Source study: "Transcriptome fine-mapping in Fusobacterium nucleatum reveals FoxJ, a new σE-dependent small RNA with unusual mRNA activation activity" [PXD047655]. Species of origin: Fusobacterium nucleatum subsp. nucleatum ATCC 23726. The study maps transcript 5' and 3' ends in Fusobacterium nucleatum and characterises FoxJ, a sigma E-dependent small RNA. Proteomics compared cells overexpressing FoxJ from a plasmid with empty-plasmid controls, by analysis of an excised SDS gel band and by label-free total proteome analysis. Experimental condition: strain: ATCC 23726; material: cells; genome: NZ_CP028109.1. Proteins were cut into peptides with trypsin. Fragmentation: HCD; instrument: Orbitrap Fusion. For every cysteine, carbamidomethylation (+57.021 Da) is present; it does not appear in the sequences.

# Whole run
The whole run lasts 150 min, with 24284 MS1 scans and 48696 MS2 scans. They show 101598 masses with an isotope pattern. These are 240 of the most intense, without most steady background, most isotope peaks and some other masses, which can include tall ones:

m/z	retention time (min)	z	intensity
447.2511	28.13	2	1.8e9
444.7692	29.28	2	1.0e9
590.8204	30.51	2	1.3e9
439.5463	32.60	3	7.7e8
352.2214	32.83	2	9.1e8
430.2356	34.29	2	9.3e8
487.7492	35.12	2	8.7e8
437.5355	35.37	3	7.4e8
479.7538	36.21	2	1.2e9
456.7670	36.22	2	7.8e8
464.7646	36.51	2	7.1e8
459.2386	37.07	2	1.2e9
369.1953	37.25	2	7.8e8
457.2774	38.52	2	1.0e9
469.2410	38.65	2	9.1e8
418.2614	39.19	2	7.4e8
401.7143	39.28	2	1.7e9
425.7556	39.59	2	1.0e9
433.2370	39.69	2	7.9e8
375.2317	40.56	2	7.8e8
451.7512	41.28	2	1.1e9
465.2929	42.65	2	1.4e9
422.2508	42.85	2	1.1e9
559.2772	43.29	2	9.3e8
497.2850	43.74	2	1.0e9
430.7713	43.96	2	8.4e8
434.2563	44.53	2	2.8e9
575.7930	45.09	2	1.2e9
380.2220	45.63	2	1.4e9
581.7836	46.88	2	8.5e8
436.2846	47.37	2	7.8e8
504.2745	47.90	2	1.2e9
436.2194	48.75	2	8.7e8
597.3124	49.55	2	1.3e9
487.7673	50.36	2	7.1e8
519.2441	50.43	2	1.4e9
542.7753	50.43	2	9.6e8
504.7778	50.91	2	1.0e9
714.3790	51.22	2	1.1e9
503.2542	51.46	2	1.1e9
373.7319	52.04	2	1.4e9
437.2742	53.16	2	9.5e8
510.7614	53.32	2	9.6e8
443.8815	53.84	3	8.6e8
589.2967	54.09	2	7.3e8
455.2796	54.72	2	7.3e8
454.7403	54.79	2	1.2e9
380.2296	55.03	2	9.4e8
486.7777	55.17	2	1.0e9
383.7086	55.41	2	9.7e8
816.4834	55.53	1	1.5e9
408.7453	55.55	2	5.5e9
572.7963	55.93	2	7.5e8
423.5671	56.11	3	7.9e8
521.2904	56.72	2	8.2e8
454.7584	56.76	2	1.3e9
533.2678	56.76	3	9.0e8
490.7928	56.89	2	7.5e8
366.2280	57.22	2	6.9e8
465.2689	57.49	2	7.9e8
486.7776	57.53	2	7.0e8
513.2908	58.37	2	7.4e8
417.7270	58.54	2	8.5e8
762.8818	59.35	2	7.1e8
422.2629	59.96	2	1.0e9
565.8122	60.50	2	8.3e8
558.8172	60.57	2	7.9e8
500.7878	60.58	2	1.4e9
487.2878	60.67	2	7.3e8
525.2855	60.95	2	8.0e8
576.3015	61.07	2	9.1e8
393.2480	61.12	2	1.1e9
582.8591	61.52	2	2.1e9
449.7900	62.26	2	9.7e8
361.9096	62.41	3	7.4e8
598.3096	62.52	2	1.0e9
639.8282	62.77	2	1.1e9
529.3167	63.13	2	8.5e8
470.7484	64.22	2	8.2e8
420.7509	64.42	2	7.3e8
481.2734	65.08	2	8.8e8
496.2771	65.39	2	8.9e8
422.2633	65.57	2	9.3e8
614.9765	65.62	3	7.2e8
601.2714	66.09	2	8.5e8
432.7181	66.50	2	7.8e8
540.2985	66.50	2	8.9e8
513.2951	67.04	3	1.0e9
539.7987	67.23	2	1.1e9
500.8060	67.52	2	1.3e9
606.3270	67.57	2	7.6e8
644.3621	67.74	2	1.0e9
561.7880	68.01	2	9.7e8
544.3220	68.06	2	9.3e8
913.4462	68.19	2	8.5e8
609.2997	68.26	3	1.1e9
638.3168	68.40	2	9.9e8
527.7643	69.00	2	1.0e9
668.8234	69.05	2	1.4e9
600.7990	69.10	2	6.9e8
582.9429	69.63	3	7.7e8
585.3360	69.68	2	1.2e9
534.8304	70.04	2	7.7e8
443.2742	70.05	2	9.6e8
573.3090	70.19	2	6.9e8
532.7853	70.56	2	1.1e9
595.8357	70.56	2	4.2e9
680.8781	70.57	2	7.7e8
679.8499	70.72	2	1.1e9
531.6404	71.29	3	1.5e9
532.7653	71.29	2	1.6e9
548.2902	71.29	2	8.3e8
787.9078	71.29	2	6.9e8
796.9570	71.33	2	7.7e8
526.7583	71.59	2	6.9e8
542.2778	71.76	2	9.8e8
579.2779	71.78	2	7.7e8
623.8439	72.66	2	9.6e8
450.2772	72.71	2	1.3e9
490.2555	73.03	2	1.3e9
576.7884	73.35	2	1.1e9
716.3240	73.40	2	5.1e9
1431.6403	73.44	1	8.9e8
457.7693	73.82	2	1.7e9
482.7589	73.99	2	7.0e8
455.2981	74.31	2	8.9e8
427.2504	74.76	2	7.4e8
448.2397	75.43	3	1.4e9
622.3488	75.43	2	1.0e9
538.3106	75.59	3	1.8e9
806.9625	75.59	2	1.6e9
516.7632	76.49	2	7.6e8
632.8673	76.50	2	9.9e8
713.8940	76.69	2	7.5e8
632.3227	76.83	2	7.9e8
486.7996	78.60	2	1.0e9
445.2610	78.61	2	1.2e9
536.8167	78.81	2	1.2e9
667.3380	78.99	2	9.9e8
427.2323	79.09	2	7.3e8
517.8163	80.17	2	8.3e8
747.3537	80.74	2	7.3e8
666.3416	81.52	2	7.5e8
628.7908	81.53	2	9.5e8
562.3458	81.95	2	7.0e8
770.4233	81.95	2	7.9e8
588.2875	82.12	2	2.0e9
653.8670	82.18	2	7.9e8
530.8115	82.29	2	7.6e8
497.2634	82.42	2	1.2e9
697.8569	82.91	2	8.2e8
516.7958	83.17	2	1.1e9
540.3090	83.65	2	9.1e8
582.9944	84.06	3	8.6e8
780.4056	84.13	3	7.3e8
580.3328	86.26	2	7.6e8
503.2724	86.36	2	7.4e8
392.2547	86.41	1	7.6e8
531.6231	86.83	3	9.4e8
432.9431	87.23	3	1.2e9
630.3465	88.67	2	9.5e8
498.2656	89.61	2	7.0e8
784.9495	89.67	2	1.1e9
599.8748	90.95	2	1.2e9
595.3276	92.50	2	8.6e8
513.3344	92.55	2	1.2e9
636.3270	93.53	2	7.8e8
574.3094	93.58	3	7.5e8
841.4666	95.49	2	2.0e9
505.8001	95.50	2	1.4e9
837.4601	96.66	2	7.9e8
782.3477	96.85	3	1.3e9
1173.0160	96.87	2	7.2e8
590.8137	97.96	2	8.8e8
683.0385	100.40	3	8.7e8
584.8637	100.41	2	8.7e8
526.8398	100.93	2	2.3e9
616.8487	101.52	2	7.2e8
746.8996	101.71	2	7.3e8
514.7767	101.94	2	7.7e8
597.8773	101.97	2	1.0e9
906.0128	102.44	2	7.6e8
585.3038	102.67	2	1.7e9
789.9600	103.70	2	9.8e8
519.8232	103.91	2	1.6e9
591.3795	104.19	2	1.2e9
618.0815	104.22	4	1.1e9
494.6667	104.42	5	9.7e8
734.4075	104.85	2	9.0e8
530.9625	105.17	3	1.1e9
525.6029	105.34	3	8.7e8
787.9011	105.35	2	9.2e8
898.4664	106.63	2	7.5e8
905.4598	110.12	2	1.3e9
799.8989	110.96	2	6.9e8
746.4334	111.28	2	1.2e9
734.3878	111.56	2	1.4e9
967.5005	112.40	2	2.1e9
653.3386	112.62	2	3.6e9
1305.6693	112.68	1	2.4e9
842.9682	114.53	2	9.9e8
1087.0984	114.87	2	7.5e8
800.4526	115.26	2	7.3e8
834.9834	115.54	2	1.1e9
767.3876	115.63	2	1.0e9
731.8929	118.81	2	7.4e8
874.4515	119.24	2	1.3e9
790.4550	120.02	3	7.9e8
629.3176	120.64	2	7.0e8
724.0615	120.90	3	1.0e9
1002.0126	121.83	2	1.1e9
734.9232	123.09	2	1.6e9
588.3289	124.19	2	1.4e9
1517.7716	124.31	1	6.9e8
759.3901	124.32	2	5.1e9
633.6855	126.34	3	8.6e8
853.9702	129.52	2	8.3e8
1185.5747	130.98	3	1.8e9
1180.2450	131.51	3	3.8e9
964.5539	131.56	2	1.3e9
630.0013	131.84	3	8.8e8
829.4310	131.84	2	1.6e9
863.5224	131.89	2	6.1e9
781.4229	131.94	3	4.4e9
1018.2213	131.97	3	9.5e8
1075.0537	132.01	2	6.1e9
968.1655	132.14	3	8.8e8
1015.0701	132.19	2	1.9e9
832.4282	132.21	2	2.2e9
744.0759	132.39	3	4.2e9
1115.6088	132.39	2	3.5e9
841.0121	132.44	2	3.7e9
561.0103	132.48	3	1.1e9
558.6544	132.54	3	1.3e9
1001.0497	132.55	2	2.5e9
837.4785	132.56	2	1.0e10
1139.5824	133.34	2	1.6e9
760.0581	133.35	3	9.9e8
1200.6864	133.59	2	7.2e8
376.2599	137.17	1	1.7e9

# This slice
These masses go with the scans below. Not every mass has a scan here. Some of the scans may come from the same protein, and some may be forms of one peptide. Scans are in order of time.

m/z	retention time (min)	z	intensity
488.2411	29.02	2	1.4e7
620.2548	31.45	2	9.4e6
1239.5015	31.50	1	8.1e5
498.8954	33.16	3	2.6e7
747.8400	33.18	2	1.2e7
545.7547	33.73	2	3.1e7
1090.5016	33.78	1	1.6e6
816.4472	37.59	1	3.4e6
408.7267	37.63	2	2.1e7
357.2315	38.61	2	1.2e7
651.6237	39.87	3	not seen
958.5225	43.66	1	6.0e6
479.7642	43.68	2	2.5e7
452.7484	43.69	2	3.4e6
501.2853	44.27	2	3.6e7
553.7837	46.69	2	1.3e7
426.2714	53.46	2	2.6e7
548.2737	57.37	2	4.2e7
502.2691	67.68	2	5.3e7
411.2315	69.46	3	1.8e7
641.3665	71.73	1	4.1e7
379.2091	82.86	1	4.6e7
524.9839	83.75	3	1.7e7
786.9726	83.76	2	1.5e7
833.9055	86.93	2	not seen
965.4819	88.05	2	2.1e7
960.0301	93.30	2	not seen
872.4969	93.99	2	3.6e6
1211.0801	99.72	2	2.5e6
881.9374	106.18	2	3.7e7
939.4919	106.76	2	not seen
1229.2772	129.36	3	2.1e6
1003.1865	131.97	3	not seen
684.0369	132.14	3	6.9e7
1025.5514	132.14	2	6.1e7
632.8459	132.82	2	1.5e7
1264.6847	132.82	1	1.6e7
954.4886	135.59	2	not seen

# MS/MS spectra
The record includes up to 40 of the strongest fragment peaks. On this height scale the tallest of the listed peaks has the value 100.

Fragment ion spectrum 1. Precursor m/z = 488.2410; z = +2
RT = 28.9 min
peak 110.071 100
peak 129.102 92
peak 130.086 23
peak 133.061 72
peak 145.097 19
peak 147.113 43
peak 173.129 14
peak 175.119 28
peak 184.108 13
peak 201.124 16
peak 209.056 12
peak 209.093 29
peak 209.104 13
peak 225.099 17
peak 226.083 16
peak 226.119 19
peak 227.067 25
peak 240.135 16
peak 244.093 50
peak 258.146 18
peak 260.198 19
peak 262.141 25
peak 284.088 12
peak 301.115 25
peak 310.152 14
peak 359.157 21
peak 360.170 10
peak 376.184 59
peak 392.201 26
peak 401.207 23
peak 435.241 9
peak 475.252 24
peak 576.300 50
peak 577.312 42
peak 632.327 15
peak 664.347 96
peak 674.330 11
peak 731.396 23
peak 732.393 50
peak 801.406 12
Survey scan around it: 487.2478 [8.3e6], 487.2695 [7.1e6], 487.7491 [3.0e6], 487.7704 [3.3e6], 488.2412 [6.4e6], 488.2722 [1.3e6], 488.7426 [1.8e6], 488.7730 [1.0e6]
Assigned peaks: 129.102 y1-H2O; 130.086 y1-NH3; 147.113 y1; 226.083 b2-H2O; 227.067 b2-NH3; 240.135 internal GVT-H2O; 244.093 b2; 258.146 internal GVT; 262.141 y2; 284.088 b3-NH3; 301.115 b3; 359.157 y3-NH3; 376.184 y3; 475.252 y4; 576.300 y5; 732.393 y7
Hits: {"DQGVTVNDK": "99%"}
Probable second peptide in the scan: TAHSSIMAR (2+, m/z 487.25): 175.119 y1; 310.152 b3; 577.312 y5; 664.347 y6; 801.406 y7

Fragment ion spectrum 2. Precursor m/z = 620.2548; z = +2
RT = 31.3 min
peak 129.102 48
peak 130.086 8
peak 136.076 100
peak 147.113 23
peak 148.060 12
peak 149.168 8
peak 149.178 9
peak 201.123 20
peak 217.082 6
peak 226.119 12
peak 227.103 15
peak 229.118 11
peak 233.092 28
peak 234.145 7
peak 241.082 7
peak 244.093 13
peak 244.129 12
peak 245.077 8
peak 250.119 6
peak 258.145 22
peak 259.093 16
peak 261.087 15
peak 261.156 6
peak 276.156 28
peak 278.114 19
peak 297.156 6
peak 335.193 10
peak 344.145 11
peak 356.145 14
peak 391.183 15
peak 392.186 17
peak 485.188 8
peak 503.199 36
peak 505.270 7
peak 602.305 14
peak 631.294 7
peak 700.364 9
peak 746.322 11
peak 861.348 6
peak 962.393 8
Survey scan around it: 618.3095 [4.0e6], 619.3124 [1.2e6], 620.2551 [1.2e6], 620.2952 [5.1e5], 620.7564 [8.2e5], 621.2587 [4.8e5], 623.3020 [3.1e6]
Assigned peaks: 136.076 Imm-Y; 148.060 y1; 250.119 a2; 259.093 y2-H2O; 261.087 b2-NH3; 278.114 b2; 356.145 internal PEE; 485.188 y4-H2O; 503.199 y4; 631.294 y5; 746.322 y6; 861.348 y7; 962.393 y8
Hits: {"YNTDDKPEEE": "95%"}

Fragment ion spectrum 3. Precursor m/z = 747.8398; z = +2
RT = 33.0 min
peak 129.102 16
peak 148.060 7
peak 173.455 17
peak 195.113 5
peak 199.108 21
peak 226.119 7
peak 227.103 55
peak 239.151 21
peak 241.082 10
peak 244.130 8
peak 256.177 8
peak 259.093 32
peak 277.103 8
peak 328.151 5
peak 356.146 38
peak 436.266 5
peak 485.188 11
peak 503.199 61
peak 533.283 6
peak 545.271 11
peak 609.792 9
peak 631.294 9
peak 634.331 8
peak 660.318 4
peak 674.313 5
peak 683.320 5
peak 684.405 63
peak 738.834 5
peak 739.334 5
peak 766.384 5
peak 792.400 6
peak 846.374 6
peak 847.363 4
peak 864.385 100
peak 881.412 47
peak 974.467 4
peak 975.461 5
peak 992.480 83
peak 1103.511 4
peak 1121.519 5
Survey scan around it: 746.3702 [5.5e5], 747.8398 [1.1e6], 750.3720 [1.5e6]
Compared with scan 2, the neutral mass is about 255.17 Da heavier. Shared peaks include scan 2's y1, y4 and y5. Moved by the same mass: that scan's b2 to 533.283 (b4 here).
Assigned peaks: 148.060 y1; 199.108 internal PE-CO; 227.103 internal PE; 239.151 b2-NH3; 244.130 internal DK; 256.177 b2; 259.093 y2-H2O; 277.103 y2; 356.146 internal PEE; 485.188 y4-H2O; 503.199 y4; 533.283 b4; 545.271 b9++; 609.792 b10++; 631.294 y5; 634.331 b5; 674.313 b11++; 738.834 precursor-H2O++; 739.334 precursor-H2O++ M+1; 846.374 b7-H2O; 847.363 b7-NH3; 864.385 b7; 974.467 b8-H2O; 975.461 b8-NH3; 992.480 b8
Hits: {"VRYNTDDKPEEE": "99%"}

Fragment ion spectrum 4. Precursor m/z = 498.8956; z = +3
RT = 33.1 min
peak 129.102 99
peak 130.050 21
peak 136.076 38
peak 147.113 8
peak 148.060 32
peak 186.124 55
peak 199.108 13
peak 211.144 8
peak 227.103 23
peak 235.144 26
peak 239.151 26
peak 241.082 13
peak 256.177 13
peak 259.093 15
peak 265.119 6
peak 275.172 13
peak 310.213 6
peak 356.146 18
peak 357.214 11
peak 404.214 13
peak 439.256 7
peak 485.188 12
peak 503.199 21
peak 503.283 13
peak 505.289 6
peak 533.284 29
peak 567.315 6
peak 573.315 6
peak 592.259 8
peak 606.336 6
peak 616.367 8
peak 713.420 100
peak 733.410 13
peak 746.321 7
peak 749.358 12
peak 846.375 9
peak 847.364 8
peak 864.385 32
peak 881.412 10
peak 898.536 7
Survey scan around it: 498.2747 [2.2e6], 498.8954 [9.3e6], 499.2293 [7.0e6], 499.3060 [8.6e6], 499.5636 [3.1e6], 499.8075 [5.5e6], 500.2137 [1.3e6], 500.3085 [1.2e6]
Same neutral mass as scan 3, at another charge and at about the same time. The peaks in common include that scan's b2, b4, b7, y1 and y4.
Assigned peaks: 130.050 y1-H2O; 136.076 Imm-Y; 148.060 y1; 239.151 b2-NH3; 256.177 b2; 259.093 y2-H2O; 356.146 internal PEE; 485.188 y4-H2O; 503.199 y4; 505.289 a4; 533.284 b4; 746.321 y6; 749.358 b6; 846.375 b7-H2O; 847.364 b7-NH3; 864.385 b7
Hits: {"VRYNTDDKPEEE": "99%"}

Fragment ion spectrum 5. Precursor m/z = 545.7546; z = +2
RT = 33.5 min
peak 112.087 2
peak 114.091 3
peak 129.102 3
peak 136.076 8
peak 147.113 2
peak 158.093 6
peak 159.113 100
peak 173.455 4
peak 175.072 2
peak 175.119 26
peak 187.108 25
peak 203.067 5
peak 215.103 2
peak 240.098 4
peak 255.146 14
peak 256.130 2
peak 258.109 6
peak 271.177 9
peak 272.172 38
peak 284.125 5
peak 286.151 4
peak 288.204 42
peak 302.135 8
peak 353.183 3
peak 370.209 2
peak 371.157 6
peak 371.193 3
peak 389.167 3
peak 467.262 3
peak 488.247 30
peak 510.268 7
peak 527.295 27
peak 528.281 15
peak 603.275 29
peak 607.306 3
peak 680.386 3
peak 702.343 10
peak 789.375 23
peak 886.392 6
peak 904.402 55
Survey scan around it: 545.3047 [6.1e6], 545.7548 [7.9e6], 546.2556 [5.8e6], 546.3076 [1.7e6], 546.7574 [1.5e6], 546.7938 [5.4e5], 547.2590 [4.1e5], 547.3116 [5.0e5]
Assigned peaks: 112.087 Imm-R-NH3; 158.093 y1-NH3; 159.113 a2; 175.072 internal DS-CO; 175.119 y1; 187.108 b2; 203.067 internal DS; 215.103 internal VD; 255.146 y2-NH3; 272.172 y2; 284.125 b3-H2O; 302.135 b3; 371.157 b4-H2O; 389.167 b4; 488.247 y4; 603.275 y5; 702.343 y6; 789.375 y7; 886.392 y8-H2O; 904.402 y8
Hits: {"SVDSVDSEPR": "99%"}

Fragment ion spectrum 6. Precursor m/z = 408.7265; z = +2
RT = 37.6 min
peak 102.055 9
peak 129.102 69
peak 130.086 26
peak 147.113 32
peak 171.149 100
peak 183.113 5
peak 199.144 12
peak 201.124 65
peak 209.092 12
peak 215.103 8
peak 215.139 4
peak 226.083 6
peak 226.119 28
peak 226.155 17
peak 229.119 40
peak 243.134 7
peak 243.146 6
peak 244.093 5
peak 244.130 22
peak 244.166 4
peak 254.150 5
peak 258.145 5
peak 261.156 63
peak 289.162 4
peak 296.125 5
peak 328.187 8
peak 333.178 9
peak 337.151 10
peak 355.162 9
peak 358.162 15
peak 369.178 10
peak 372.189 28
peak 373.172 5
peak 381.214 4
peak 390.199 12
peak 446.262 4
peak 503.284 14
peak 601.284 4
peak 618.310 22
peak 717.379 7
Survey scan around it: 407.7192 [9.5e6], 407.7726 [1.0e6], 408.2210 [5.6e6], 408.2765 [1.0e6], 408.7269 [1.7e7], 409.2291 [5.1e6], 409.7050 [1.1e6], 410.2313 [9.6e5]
Assigned peaks: 102.055 Imm-E; 129.102 y1-H2O; 130.086 y1-NH3; 147.113 y1; 171.149 a2; 199.144 b2; 201.124 internal DL-CO; 215.103 internal VD; 215.139 internal LE-CO; 226.083 internal EN-H2O; 229.119 internal DL; 243.134 internal LE; 243.146 y2-H2O; 244.093 internal EN; 244.130 y2-NH3; 261.156 y2; 328.187 internal VDL; 358.162 internal DLE; 372.189 y3-H2O; 373.172 y3-NH3; 390.199 y3; 503.284 y4; 601.284 y5-NH3; 618.310 y5; 717.379 y6
Hits: {"VVDLENK": "99%"}

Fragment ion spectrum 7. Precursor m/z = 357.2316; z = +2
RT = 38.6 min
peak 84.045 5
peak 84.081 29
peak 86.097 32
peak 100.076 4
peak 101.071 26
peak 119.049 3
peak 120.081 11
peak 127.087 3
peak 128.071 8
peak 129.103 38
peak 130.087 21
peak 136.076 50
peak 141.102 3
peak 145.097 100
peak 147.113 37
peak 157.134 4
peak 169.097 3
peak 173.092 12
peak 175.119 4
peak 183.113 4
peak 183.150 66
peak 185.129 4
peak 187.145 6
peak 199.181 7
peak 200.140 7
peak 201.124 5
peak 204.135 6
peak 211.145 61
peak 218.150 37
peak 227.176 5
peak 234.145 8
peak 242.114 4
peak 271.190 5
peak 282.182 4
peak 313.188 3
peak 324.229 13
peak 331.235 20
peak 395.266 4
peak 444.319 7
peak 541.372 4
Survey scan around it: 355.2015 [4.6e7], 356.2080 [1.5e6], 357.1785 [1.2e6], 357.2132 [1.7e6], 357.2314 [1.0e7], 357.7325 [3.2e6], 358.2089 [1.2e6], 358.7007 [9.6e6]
Assigned peaks: 84.081 Imm-K-NH3; 86.097 Imm-L/I; 129.103 y1-H2O; 130.087 y1-NH3; 141.102 internal AP-CO; 145.097 a2; 147.113 y1; 157.134 internal IA-CO; 169.097 internal AP; 173.092 b2; 183.150 internal PI-CO; 185.129 internal IA; 199.181 internal II-CO; 200.140 y2-H2O; 201.124 y2-NH3; 211.145 internal PI; 218.150 y2; 227.176 internal II; 271.190 y5++; 282.182 internal API; 324.229 internal PII; 331.235 y3; 395.266 internal APII; 444.319 y4; 541.372 y5
Hits: {"TAPIIAK": "99%"}

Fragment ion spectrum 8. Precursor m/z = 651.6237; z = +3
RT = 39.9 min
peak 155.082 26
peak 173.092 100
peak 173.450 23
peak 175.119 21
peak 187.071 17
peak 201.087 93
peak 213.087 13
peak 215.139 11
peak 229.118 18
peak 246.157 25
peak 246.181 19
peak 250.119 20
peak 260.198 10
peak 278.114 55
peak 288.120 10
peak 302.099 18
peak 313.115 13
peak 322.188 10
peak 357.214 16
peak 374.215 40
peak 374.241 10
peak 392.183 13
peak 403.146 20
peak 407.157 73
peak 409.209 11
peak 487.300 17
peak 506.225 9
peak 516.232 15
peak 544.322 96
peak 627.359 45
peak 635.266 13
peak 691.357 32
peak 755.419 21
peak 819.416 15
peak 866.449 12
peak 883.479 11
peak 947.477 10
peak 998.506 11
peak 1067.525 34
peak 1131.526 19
Assigned peaks: none made
Hits: unassigned

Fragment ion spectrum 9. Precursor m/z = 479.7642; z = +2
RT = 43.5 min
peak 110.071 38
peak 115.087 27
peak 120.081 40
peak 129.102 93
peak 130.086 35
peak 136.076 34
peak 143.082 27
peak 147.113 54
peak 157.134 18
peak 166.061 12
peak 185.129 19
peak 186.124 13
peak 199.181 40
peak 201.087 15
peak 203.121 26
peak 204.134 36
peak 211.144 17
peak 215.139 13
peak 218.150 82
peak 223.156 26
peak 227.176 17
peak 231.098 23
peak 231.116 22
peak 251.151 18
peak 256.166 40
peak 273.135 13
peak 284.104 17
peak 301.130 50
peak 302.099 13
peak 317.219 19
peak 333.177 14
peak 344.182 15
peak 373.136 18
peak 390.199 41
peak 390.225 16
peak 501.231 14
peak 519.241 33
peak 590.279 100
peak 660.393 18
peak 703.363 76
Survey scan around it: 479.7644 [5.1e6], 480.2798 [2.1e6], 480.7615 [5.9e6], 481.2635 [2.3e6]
Assigned peaks: 115.087 a2; 129.102 y1-H2O; 130.086 y1-NH3; 143.082 b2; 147.113 y1; 157.134 internal AI-CO; 185.129 internal AI; 199.181 internal IL-CO; 201.087 internal AE; 218.150 y2; 227.176 internal IL; 256.166 b3; 302.099 internal EGD; 333.177 y3; 373.136 internal AEGD; 390.199 y4; 501.231 y5-H2O; 519.241 y5; 590.279 y6; 703.363 y7
Hits: {"AAILAEGDAK": "99%"}

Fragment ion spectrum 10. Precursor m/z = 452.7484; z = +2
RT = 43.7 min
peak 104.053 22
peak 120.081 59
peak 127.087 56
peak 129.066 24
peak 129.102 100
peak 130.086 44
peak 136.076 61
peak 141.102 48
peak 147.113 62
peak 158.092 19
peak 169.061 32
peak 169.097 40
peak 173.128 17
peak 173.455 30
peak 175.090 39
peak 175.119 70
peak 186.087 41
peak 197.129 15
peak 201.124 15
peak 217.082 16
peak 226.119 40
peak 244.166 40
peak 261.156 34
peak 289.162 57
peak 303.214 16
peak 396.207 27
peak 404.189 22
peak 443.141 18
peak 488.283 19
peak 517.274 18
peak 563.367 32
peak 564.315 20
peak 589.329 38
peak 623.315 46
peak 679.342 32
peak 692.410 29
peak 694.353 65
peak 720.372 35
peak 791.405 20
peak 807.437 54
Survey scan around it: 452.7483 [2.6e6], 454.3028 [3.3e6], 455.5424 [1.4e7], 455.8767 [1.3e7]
Assigned peaks: 120.081 Imm-F; 129.102 y1-H2O; 130.086 y1-NH3; 147.113 y1; 226.119 internal PAG; 261.156 y2; 396.207 y8++; 623.315 y6; 694.353 y7; 791.405 y8
Hits: {"IPAGTGFNK": "99%"}

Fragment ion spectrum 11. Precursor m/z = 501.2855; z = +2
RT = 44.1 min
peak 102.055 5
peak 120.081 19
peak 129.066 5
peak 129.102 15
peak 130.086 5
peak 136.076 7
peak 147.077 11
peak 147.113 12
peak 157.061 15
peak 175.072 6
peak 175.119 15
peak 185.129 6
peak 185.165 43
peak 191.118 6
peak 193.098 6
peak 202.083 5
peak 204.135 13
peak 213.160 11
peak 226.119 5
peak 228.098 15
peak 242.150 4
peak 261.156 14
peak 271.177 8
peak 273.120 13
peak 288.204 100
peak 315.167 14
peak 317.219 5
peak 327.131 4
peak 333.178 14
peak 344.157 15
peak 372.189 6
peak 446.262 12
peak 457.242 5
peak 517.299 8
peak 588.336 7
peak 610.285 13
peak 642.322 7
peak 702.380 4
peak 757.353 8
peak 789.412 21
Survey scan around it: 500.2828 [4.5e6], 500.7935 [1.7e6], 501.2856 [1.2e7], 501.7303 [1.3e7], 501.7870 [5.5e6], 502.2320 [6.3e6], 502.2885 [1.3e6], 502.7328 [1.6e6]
Assigned peaks: 102.055 Imm-E; 129.102 y1-H2O; 130.086 y1-NH3; 147.113 y1; 185.165 a2; 204.135 y2; 213.160 b2; 273.120 internal SNA; 315.167 y3-H2O; 333.178 y3; 344.157 internal SNAA; 446.262 y4; 517.299 y5; 588.336 y6; 702.380 y7; 789.412 y8
Hits: {"VLSNAAIEGK": "99%"}

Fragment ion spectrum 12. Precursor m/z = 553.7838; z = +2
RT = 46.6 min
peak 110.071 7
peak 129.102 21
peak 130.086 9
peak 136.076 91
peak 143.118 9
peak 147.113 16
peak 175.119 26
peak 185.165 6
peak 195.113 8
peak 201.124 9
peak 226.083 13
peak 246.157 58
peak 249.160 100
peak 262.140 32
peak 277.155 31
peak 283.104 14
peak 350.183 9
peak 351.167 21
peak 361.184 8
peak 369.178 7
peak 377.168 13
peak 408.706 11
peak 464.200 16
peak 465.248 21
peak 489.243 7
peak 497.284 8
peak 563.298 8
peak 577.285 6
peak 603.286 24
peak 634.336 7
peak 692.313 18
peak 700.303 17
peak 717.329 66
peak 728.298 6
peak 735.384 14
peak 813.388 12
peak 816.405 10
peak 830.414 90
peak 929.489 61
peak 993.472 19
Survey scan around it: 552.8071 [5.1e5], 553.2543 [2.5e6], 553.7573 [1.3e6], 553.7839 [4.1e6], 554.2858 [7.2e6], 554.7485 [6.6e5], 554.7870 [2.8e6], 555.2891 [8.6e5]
Assigned peaks: 136.076 Imm-Y; 175.119 y1; 246.157 y2; 249.160 a2; 277.155 b2; 361.184 y3; 489.243 y4; 603.286 y5; 700.303 y6-NH3; 717.329 y6; 813.388 y7-NH3; 830.414 y7; 993.472 y8
Hits: {"LYLNNQDAR": "99%"}

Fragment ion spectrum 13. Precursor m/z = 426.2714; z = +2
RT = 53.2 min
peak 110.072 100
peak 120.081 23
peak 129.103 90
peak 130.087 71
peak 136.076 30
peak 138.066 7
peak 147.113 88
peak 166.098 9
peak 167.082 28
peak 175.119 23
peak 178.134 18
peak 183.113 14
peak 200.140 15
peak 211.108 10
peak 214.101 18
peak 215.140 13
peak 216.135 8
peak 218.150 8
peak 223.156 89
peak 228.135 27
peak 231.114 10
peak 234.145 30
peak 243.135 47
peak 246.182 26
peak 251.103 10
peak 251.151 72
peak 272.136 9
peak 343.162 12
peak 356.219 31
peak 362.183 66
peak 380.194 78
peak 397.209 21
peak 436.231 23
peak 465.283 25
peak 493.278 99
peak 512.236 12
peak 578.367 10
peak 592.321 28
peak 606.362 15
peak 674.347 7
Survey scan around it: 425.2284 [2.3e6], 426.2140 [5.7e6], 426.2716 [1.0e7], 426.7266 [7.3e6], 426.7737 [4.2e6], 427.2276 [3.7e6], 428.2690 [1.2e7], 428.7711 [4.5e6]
Assigned peaks: 110.072 Imm-H; 129.103 y1-H2O; 130.087 y1-NH3; 147.113 y1; 215.140 internal IE-CO; 223.156 a2; 243.135 internal IE; 246.182 y2; 251.151 b2; 356.219 internal IEI; 362.183 b3-H2O; 380.194 b3; 465.283 a4; 493.278 b4; 578.367 a5; 606.362 b5
Hits: {"HIEIIVK": "99%"}

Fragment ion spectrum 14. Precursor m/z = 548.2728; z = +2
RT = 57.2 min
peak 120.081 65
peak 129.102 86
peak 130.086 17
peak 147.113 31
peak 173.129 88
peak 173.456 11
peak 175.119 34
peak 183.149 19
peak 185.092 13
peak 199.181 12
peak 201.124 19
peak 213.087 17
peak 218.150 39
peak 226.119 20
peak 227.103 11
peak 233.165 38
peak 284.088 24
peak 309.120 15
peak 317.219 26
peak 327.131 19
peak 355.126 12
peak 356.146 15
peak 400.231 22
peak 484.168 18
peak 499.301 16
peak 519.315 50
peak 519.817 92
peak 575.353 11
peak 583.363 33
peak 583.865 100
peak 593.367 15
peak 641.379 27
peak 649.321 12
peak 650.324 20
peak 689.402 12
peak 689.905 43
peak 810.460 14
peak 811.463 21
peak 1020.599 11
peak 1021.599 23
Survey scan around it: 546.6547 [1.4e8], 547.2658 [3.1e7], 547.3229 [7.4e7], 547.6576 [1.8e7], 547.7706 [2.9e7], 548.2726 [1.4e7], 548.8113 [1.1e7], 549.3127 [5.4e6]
Assigned peaks: 120.081 Imm-F; 129.102 y1-H2O; 130.086 y1-NH3; 147.113 y1; 173.129 a2; 201.124 b2; 649.321 y5; 650.324 y5 M+1
Hits: {"SLENPEEFK with an M+3 precursor": "50%"}

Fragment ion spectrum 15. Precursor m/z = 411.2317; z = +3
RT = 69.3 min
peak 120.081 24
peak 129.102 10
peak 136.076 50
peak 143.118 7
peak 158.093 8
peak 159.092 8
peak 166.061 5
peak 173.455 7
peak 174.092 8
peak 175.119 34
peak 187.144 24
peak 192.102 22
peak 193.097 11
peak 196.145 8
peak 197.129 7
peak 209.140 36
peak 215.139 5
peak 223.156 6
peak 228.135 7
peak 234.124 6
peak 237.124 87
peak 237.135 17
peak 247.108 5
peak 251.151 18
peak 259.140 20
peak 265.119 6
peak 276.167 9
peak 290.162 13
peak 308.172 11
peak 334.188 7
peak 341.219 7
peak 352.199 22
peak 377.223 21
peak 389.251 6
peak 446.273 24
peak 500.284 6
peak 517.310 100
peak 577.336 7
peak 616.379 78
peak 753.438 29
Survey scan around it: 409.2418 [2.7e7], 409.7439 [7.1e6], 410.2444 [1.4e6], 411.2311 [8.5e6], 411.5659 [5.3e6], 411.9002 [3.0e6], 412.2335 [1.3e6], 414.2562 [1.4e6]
Assigned peaks: 136.076 Imm-Y; 158.093 y1-NH3; 175.119 y1; 187.144 internal TL-CO; 197.129 internal TL-H2O; 209.140 internal HV-CO; 215.139 internal TL; 223.156 internal LH-CO; 228.135 internal VAG; 237.124 a2; 237.135 internal HV; 247.108 b2-H2O; 251.151 internal LH; 259.140 y2-NH3; 265.119 b2; 276.167 y2; 308.172 internal HVA; 334.188 internal TLH-H2O; 341.219 internal VAGL; 352.199 internal TLH; 377.223 y7++; 389.251 y3; 446.273 y4; 500.284 y5-NH3; 517.310 y5; 616.379 y6; 753.438 y7
Hits: {"TYTLHVAGLTR": "99%"}

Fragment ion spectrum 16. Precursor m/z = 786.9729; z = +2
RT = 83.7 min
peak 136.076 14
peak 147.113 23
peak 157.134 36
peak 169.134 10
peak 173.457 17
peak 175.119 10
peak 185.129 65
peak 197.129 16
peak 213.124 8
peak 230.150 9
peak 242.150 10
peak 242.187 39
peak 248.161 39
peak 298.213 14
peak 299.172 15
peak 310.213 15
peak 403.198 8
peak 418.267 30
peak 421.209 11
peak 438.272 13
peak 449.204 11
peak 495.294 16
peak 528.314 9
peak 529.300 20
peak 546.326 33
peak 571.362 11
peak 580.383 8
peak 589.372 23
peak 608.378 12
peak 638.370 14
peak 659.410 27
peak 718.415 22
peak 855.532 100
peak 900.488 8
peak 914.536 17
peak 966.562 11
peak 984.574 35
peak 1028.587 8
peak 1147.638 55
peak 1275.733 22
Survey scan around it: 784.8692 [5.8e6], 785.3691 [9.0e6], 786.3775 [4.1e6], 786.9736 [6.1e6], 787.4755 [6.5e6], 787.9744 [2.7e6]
Assigned peaks: 136.076 Imm-Y; 147.113 y1; 157.134 a2; 169.134 internal PV-CO; 185.129 b2; 197.129 internal PV; 230.150 y2-H2O; 242.150 internal IQ; 242.187 internal IK; 248.161 y2; 298.213 b3; 299.172 internal IQG; 310.213 internal PVI; 403.198 internal KYE-H2O; 418.267 y4; 421.209 internal KYE; 438.272 internal PVIQ; 495.294 internal PVIQG; 528.314 y5-H2O; 529.300 y5-NH3; 546.326 y5; 571.362 b5-H2O; 589.372 b5; 608.378 internal PVIQGI; 638.370 y11++; 659.410 y6; 718.415 b6; 855.532 y8; 914.536 b8; 966.562 y9-H2O; 984.574 y9; 1147.638 y10; 1275.733 y11
Hits: {"ALIKYEPVIQGITK": "99%"}

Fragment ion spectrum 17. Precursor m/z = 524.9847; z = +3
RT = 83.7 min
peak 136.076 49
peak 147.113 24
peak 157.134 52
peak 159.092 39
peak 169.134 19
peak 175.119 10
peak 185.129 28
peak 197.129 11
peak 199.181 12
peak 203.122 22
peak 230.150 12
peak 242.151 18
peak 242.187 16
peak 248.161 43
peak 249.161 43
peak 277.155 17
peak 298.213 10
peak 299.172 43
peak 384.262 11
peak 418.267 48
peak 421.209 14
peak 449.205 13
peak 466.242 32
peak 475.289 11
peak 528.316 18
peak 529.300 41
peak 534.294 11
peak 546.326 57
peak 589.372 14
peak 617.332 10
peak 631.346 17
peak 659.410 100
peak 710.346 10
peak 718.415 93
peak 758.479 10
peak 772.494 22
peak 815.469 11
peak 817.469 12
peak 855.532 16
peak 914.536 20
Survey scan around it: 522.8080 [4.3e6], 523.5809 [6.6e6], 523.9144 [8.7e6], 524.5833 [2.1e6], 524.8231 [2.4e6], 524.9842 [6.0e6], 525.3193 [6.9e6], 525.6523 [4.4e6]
The same neutral mass as scan 16, in a different charge state and at about the same time. Recurring here: scan 16's b6, b8, y1, y2, y4, y5, y6 and y8.
Assigned peaks: 136.076 Imm-Y; 147.113 y1; 157.134 a2; 169.134 internal PV-CO; 185.129 b2; 197.129 internal PV; 230.150 y2-H2O; 242.151 internal IQ; 242.187 internal IK; 248.161 y2; 298.213 b3; 299.172 internal IQG; 418.267 y4; 421.209 internal KYE; 528.316 y5-H2O; 529.300 y5-NH3; 534.294 internal IKYE; 546.326 y5; 589.372 b5; 659.410 y6; 718.415 b6; 758.479 y7; 815.469 b7; 855.532 y8; 914.536 b8
Hits: {"ALIKYEPVIQGITK": "99%"}

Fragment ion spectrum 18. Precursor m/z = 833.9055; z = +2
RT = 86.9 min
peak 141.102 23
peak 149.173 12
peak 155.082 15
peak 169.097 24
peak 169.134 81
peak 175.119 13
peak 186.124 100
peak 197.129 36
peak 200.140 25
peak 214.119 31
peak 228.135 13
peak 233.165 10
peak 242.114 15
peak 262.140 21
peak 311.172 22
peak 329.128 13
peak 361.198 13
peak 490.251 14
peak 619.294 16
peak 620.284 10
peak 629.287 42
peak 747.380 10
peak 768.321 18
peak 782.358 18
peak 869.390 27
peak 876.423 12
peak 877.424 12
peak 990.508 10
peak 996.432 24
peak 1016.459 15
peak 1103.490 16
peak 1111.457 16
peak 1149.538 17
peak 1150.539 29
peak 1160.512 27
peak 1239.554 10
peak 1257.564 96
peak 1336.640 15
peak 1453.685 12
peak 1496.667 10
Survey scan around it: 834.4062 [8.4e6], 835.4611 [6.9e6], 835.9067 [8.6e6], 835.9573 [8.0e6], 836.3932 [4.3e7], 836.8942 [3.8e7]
Assigned peaks: 155.082 internal PG; 169.134 internal VP-CO; 186.124 a2; 197.129 internal VP; 214.119 b2; 242.114 internal PGS; 262.140 y2; 311.172 b3; 490.251 y4; 619.294 y5; 620.284 y11-H2O++; 629.287 y11++; 782.358 y6; 869.390 y7; 1016.459 y8; 1103.490 y9; 1160.512 y10; 1239.554 y11-H2O; 1257.564 y11; 1453.685 y13
Hits: {"NVPVPGSFSYELDDK": "99%"}

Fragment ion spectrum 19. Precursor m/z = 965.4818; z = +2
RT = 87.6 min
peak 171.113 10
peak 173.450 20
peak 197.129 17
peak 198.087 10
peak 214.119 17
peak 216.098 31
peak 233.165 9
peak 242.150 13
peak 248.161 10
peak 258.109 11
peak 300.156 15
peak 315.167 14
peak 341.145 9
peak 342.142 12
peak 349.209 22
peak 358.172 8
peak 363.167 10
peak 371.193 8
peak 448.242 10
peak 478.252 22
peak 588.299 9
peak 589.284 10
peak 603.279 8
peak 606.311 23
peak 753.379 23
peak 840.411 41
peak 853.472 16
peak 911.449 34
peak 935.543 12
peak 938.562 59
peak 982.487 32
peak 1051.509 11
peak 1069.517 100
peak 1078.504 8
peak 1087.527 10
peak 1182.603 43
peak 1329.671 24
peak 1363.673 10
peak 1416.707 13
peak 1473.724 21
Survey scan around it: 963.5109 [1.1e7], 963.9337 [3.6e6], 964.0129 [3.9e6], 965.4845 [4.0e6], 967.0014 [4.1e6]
Assigned peaks: 171.113 internal AV; 198.087 internal NT-H2O; 214.119 internal VN; 216.098 internal NT; 242.150 b3; 248.161 y2; 258.109 internal QE; 315.167 internal VNT; 349.209 y3; 363.167 internal SFQ; 478.252 y4; 588.299 y5-H2O; 589.284 y5-NH3; 606.311 y5; 753.379 y6; 840.411 y7; 911.449 y8; 982.487 y9; 1051.509 y10-H2O; 1069.517 y10; 1182.603 y11; 1329.671 y12; 1416.707 y13; 1473.724 y14
Hits: {"AAVNTGSFISAASFQETTK": "99%"}

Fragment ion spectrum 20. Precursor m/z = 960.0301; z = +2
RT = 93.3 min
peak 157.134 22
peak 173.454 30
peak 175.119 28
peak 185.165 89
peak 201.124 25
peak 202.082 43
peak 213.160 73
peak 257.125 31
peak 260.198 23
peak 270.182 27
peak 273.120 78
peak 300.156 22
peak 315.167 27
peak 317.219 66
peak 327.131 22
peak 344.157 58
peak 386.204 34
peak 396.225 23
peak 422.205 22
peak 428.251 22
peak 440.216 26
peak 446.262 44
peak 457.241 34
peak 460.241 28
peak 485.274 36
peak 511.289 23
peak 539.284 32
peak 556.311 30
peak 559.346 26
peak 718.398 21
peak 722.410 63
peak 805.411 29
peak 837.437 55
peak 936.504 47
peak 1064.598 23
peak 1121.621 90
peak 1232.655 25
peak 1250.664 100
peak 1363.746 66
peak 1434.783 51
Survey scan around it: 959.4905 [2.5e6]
Against scan 11, the neutral mass is about 917.49 Da heavier. Shared peaks include that scan's b2. Shifted by that mass: that scan's y1 to 1064.598 (y9 here), y2 to 1121.621 (y10 here), y3 to 1250.664 (y11 here), y4 to 1363.746 (y12 here), y5 to 1434.783 (y13 here).
Assigned peaks: 185.165 a2; 201.124 internal LS; 202.082 internal SN; 213.160 b2; 257.125 internal NAA; 260.198 y2; 273.120 internal SNA; 300.156 internal IEG; 315.167 internal LSN; 317.219 y3; 344.157 internal SNAA; 386.204 internal LSNA; 396.225 b4-H2O; 428.251 y4-H2O; 446.262 y4; 485.274 b5; 539.284 b6-NH3; 556.311 b6; 559.346 y5; 722.410 y6; 837.437 y7; 936.504 y8; 1064.598 y9; 1121.621 y10; 1232.655 y11-H2O; 1250.664 y11; 1363.746 y12; 1434.783 y13
Hits: {"VLSNAAIEGKVDYLEGLK": "99%"}

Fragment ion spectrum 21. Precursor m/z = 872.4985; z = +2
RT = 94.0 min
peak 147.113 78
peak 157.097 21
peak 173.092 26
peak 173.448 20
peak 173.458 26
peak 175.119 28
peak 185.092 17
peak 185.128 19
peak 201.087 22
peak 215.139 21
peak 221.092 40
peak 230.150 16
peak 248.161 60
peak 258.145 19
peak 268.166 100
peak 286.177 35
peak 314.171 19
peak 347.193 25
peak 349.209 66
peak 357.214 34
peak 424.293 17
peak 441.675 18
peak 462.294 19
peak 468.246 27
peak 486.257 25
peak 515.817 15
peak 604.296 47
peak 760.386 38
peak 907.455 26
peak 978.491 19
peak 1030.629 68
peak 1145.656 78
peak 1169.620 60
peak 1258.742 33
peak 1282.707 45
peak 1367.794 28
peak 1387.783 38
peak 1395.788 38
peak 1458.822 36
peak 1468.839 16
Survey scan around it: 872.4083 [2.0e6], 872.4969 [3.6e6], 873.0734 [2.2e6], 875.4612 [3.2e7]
Assigned peaks: 147.113 y1; 173.092 b2; 185.128 internal LA; 201.087 internal AE; 215.139 internal TL; 230.150 y2-H2O; 248.161 y2; 268.166 b3-H2O; 286.177 b3; 314.171 internal LAE; 349.209 y3; 357.214 b4; 462.294 y4; 468.246 b5-H2O; 486.257 b5; 515.817 y9++; 1030.629 y9; 1145.656 y10; 1169.620 b11; 1258.742 y11; 1282.707 b12; 1367.794 a13; 1387.783 y12; 1395.788 b13; 1458.822 y13
Hits: {"ATLAEIDGRIEILTTK": "99%"}

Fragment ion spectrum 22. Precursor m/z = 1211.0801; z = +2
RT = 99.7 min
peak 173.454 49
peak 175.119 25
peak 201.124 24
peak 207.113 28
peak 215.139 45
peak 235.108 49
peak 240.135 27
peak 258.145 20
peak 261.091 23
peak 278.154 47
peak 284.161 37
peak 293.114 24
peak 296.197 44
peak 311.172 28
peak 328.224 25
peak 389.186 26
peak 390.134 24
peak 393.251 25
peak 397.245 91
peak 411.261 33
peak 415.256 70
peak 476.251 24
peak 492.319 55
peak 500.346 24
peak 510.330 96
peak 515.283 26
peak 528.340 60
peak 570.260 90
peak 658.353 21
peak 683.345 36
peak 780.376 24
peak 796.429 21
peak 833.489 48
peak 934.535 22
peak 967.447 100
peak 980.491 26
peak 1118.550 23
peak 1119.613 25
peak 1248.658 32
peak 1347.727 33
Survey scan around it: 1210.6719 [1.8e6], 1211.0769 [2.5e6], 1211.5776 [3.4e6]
Assigned peaks: 207.113 a2; 235.108 b2; 258.145 y2-NH3; 780.376 y7; 980.491 y9
Hits: {"AYMEEPIEVELHSITTTDSQK": "60%"}

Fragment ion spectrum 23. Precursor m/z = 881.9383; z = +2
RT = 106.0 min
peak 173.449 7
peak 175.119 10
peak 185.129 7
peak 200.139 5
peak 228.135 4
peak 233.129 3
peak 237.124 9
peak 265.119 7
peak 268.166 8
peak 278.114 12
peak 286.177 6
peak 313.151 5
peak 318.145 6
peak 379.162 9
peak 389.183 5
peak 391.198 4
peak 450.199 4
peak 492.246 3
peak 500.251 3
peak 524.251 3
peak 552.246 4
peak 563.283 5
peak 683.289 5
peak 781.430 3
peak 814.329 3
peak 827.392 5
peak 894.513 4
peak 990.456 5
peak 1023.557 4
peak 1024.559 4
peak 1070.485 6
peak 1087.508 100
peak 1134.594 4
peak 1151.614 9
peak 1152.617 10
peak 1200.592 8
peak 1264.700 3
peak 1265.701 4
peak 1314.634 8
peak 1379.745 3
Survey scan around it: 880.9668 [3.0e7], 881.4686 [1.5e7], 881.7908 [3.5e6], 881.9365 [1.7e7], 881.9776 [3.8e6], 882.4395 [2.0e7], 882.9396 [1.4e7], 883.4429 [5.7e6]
Assigned peaks: 175.119 y1; 185.129 b2; 200.139 internal NI-CO; 228.135 internal NI; 237.124 internal TY-CO; 265.119 internal TY; 268.166 b3-H2O; 278.114 internal YN; 286.177 b3; 318.145 internal PYG; 379.162 internal TYN; 389.183 internal PYGA; 391.198 internal YNI; 450.199 internal ATYN; 492.246 internal TYNI; 552.246 internal PYGAY; 563.283 b5; 683.289 internal PYGAYM; 827.392 y7; 990.456 y8; 1070.485 y9-NH3; 1087.508 y9; 1200.592 y10; 1314.634 y11
Hits: {"LATYNIPYGAYMMVR": "99%"}

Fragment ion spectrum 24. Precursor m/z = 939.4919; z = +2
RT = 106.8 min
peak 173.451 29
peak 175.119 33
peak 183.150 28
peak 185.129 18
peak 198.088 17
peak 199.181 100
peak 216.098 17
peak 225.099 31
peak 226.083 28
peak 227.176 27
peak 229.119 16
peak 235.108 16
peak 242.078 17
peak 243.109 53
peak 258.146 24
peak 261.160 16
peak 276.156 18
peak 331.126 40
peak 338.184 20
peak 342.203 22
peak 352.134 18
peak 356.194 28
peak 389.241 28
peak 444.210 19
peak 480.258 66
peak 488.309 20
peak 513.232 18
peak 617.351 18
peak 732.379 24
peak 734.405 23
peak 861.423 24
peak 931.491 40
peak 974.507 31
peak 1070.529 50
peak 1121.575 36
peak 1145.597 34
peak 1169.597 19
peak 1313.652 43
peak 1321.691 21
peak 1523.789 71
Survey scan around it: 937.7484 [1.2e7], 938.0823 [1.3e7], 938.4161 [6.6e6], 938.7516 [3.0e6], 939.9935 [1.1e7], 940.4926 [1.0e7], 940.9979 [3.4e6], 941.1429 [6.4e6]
Assigned peaks: 198.088 internal SGA-H2O; 199.181 a2; 216.098 internal SGA; 227.176 b2; 258.146 y2-H2O; 276.156 y2; 331.126 internal DSGA; 342.203 b3; 389.241 y3; 488.309 y4; 617.351 y5; 732.379 y6; 861.423 y7; 974.507 y8; 1121.575 y9; 1321.691 y11
Hits: {"IIDSGASLFLEDEVIEK": "99%"}
Probable second peptide in the scan: QNLPLGSVGTFGIDGTFR (2+, m/z 939.99): 175.119 y1; 243.109 b2; 356.194 b3; 480.258 y4; 1070.529 y10; 1169.597 y11; 1313.652 y13; 1523.789 y15

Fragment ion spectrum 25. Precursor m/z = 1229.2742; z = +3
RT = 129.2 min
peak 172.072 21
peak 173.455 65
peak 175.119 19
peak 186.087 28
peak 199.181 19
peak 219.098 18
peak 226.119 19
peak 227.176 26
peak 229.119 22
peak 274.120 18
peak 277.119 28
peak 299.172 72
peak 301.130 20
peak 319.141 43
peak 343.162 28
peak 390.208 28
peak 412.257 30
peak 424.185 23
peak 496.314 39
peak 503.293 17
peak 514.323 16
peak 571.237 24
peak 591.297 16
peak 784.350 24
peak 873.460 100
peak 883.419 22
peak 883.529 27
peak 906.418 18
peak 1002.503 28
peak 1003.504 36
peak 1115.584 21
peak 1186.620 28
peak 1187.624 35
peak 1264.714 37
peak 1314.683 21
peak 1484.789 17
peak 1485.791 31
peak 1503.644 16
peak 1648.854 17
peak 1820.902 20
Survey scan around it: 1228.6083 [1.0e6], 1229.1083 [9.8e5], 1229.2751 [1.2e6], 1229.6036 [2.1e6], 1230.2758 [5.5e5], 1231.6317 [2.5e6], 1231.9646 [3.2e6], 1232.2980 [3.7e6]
Assigned peaks: none made
Hits: no confident match

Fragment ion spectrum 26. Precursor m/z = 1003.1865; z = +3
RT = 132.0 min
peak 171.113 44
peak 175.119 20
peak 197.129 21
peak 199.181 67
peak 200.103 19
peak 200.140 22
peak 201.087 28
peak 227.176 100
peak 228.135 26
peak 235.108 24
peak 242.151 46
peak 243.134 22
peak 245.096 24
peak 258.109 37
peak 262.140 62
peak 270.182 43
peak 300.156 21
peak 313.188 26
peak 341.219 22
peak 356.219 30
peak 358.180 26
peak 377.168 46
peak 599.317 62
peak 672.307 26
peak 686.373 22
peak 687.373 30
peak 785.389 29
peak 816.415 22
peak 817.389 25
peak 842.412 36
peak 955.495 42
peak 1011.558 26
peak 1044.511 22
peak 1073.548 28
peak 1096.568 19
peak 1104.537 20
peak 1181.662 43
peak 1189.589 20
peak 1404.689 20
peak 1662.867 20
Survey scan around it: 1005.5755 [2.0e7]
Assigned peaks: 171.113 b2; 242.151 internal VAA; 262.140 y2; 270.182 b3; 341.219 b4; 356.219 internal ILE; 377.168 y3; 817.389 y14-NH3++; 1096.568 y19++
Hits: {"GLVAAEQFILESVQQVYRDQGVTVN(+0.98)DK": "60%"}

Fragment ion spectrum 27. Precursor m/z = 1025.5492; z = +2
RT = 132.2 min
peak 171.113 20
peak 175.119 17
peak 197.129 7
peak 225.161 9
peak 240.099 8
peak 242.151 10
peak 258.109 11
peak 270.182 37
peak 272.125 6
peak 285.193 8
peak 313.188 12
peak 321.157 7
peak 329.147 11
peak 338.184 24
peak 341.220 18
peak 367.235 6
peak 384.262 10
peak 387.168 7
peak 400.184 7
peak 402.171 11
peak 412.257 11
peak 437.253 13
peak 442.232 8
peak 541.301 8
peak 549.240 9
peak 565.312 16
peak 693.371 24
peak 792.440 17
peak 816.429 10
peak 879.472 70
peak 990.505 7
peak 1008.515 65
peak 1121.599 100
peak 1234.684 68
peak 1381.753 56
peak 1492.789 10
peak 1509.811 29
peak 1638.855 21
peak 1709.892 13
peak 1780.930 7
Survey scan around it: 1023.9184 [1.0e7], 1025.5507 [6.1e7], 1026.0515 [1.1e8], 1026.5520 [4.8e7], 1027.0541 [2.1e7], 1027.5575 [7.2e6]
Assigned peaks: 171.113 b2; 175.119 y1; 240.099 internal EQ-H2O; 242.151 internal VAA; 258.109 internal EQ; 270.182 b3; 272.125 internal AAE; 321.157 y2-NH3; 329.147 internal AEQ; 338.184 y2; 341.220 b4; 384.262 a5; 400.184 internal AAEQ; 412.257 b5; 437.253 y3; 541.301 b6; 565.312 y4; 693.371 y5; 792.440 y6; 816.429 b8; 879.472 y7; 990.505 y8-H2O; 1008.515 y8; 1121.599 y9; 1234.684 y10; 1381.753 y11; 1492.789 y12-NH3; 1509.811 y12; 1638.855 y13; 1709.892 y14; 1780.930 y15
Hits: {"GLVAAEQFILESVQQVYR": "99%"}

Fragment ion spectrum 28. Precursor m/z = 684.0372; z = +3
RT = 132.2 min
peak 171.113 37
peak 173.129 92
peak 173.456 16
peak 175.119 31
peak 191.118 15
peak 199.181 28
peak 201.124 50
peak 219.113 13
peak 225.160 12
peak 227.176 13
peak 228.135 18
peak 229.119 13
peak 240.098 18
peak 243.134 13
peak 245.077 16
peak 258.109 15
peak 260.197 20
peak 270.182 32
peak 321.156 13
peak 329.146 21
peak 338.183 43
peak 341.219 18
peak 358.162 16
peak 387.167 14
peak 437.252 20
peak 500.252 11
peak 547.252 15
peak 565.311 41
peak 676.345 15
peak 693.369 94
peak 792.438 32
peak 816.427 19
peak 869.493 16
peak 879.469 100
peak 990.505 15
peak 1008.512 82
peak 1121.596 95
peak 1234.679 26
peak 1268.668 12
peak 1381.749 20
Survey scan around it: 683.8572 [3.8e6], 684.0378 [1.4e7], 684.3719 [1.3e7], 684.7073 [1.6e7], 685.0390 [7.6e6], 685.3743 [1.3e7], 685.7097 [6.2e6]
Same neutral mass as scan 27, in a different charge state and at about the same time. Shared peaks include scan 27's y4, y5, y6, y7, y8, y9, y10 and y11.
Assigned peaks: 171.113 b2; 175.119 y1; 199.181 internal IL-CO; 227.176 internal IL; 228.135 internal VQ; 240.098 internal EQ-H2O; 243.134 internal LE; 258.109 internal EQ; 270.182 b3; 321.156 y2-NH3; 329.146 internal AEQ; 338.183 y2; 341.219 b4; 437.252 y3; 565.311 y4; 676.345 y5-NH3; 693.369 y5; 792.438 y6; 816.427 b8; 879.469 y7; 990.505 y8-H2O; 1008.512 y8; 1121.596 y9; 1234.679 y10; 1381.749 y11
Hits: {"GLVAAEQFILESVQQVYR": "99%"}

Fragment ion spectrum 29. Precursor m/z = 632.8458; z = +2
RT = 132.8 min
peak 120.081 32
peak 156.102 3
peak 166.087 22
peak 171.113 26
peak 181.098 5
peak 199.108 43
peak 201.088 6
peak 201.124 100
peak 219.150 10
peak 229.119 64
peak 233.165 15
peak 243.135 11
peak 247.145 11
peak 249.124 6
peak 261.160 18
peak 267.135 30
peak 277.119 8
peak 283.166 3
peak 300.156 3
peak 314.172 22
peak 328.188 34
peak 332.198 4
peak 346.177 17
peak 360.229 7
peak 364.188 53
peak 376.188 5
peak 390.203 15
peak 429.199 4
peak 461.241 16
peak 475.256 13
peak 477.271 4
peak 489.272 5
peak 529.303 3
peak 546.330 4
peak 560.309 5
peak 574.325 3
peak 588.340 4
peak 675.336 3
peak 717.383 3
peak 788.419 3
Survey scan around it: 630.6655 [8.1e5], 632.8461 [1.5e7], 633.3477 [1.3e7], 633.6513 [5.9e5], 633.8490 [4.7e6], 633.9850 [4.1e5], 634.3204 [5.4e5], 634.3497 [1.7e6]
Assigned peaks: 120.081 Imm-F; 166.087 y1; 171.113 internal PT-CO; 181.098 internal PT-H2O; 199.108 internal PT; 201.088 internal EA; 201.124 a2; 219.150 internal VF-CO; 229.119 b2; 233.165 internal FL-CO; 243.135 internal LE; 247.145 internal VF; 249.124 y2-H2O; 261.160 internal FL; 267.135 y2; 314.172 internal LEA; 328.188 b3; 346.177 y3-H2O; 360.229 internal IVF; 364.188 y3; 390.203 internal FLE; 461.241 internal FLEA; 475.256 b4; 477.271 y4; 489.272 internal VFLE; 588.340 b5; 717.383 b6; 788.419 b7
Hits: {"DIVFLEALPTF": "99%"}

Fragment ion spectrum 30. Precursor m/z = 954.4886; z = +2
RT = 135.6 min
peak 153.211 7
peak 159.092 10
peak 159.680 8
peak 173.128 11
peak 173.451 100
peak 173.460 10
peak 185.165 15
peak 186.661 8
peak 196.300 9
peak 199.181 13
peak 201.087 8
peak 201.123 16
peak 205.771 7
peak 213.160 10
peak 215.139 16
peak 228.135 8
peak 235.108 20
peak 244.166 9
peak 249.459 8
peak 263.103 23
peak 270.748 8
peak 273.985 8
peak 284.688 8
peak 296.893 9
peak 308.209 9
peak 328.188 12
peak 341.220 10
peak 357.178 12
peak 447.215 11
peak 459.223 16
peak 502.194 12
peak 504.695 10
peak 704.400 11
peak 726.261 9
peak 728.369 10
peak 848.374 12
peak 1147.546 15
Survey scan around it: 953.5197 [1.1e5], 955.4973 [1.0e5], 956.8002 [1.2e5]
Assigned peaks: none made
Hits: unassigned

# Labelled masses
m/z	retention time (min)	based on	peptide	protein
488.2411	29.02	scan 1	DQGVTVNDK	rpoC
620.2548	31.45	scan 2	YNTDDKPEEE	rpoC
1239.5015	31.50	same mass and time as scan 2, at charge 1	YNTDDKPEEE	rpoC
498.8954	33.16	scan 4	VRYNTDDKPEEE	rpoC
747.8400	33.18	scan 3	VRYNTDDKPEEE	rpoC
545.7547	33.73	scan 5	SVDSVDSEPR	rpoC
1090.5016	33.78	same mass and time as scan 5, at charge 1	SVDSVDSEPR	rpoC
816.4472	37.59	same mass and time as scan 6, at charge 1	VVDLENK	rpoC
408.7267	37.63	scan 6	VVDLENK	rpoC
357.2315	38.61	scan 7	TAPIIAK	Phosphoribosyl transferase domain protein (D5RAA9)
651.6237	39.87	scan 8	not assigned	-
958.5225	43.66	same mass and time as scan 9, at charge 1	AAILAEGDAK	Phosphoribosyl transferase domain protein (D5RAA9)
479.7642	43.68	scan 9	AAILAEGDAK	Phosphoribosyl transferase domain protein (D5RAA9)
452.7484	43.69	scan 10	IPAGTGFNK	rpoC
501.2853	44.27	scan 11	VLSNAAIEGK	rpoC
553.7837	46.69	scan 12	LYLNNQDAR	Phosphoribosyl transferase domain protein (D5RAA9)
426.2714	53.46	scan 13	HIEIIVK	rpoC
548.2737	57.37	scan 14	SLENPEEFK with an M+3 precursor (only a guess)	rpoC, if the peptide is right
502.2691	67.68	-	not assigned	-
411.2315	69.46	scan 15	TYTLHVAGLTR	Phosphoribosyl transferase domain protein (D5RAA9)
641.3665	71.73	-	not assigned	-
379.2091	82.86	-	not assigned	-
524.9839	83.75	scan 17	ALIKYEPVIQGITK	rpoC
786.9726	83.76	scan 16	ALIKYEPVIQGITK	rpoC
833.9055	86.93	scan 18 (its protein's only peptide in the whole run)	NVPVPGSFSYELDDK	C4-dicarboxylate anaerobic carrier (D5RE52) (rests on one peptide)
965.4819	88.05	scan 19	AAVNTGSFISAASFQETTK	rpoC
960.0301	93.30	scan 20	VLSNAAIEGKVDYLEGLK	rpoC
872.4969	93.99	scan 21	ATLAEIDGRIEILTTK	rpoC
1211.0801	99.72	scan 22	AYMEEPIEVELHSITTTDSQK (uncertain)	Phosphoribosyl transferase domain protein (D5RAA9), if the peptide is right
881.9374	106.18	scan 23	LATYNIPYGAYMMVR	rpoC
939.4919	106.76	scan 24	IIDSGASLFLEDEVIEK	rpoC
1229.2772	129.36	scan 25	not assigned	-
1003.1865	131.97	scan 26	GLVAAEQFILESVQQVYRDQGVTVN(+0.98)DK (uncertain)	rpoC, if the peptide is right
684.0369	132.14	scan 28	GLVAAEQFILESVQQVYR	rpoC
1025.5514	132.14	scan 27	GLVAAEQFILESVQQVYR	rpoC
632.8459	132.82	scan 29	DIVFLEALPTF	Phosphoribosyl transferase domain protein (D5RAA9)
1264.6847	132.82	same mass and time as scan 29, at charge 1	DIVFLEALPTF	Phosphoribosyl transferase domain protein (D5RAA9)
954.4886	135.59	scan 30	not assigned	-

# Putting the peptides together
- Scans 1, 2, 3, 4, 5, 6, 10, 11, 13, 16, 17, 19, 20, 21, 23, 24, 27 and 28: 15 peptides of DNA-directed RNA polymerase subunit beta' (rpoC, Q8RHI7). These scans cover residues 1011-1020, 1031-1045, 1089-1104, 1162-1195, 1203-1219, 1221-1227, 1235-1285, 1294-1302 and 1308-1319 of its 1319 residues. Scans 14 and 26 may belong here too.
- Scans 7, 9, 12, 15 and 29: 5 peptides of Phosphoribosyl transferase domain protein (HMPREF0397_0144, D5RAA9). These scans cover residues 3-13, 41-47, 108-116, 154-163 and 167-177 of its 177 residues. Scan 22 may belong here too.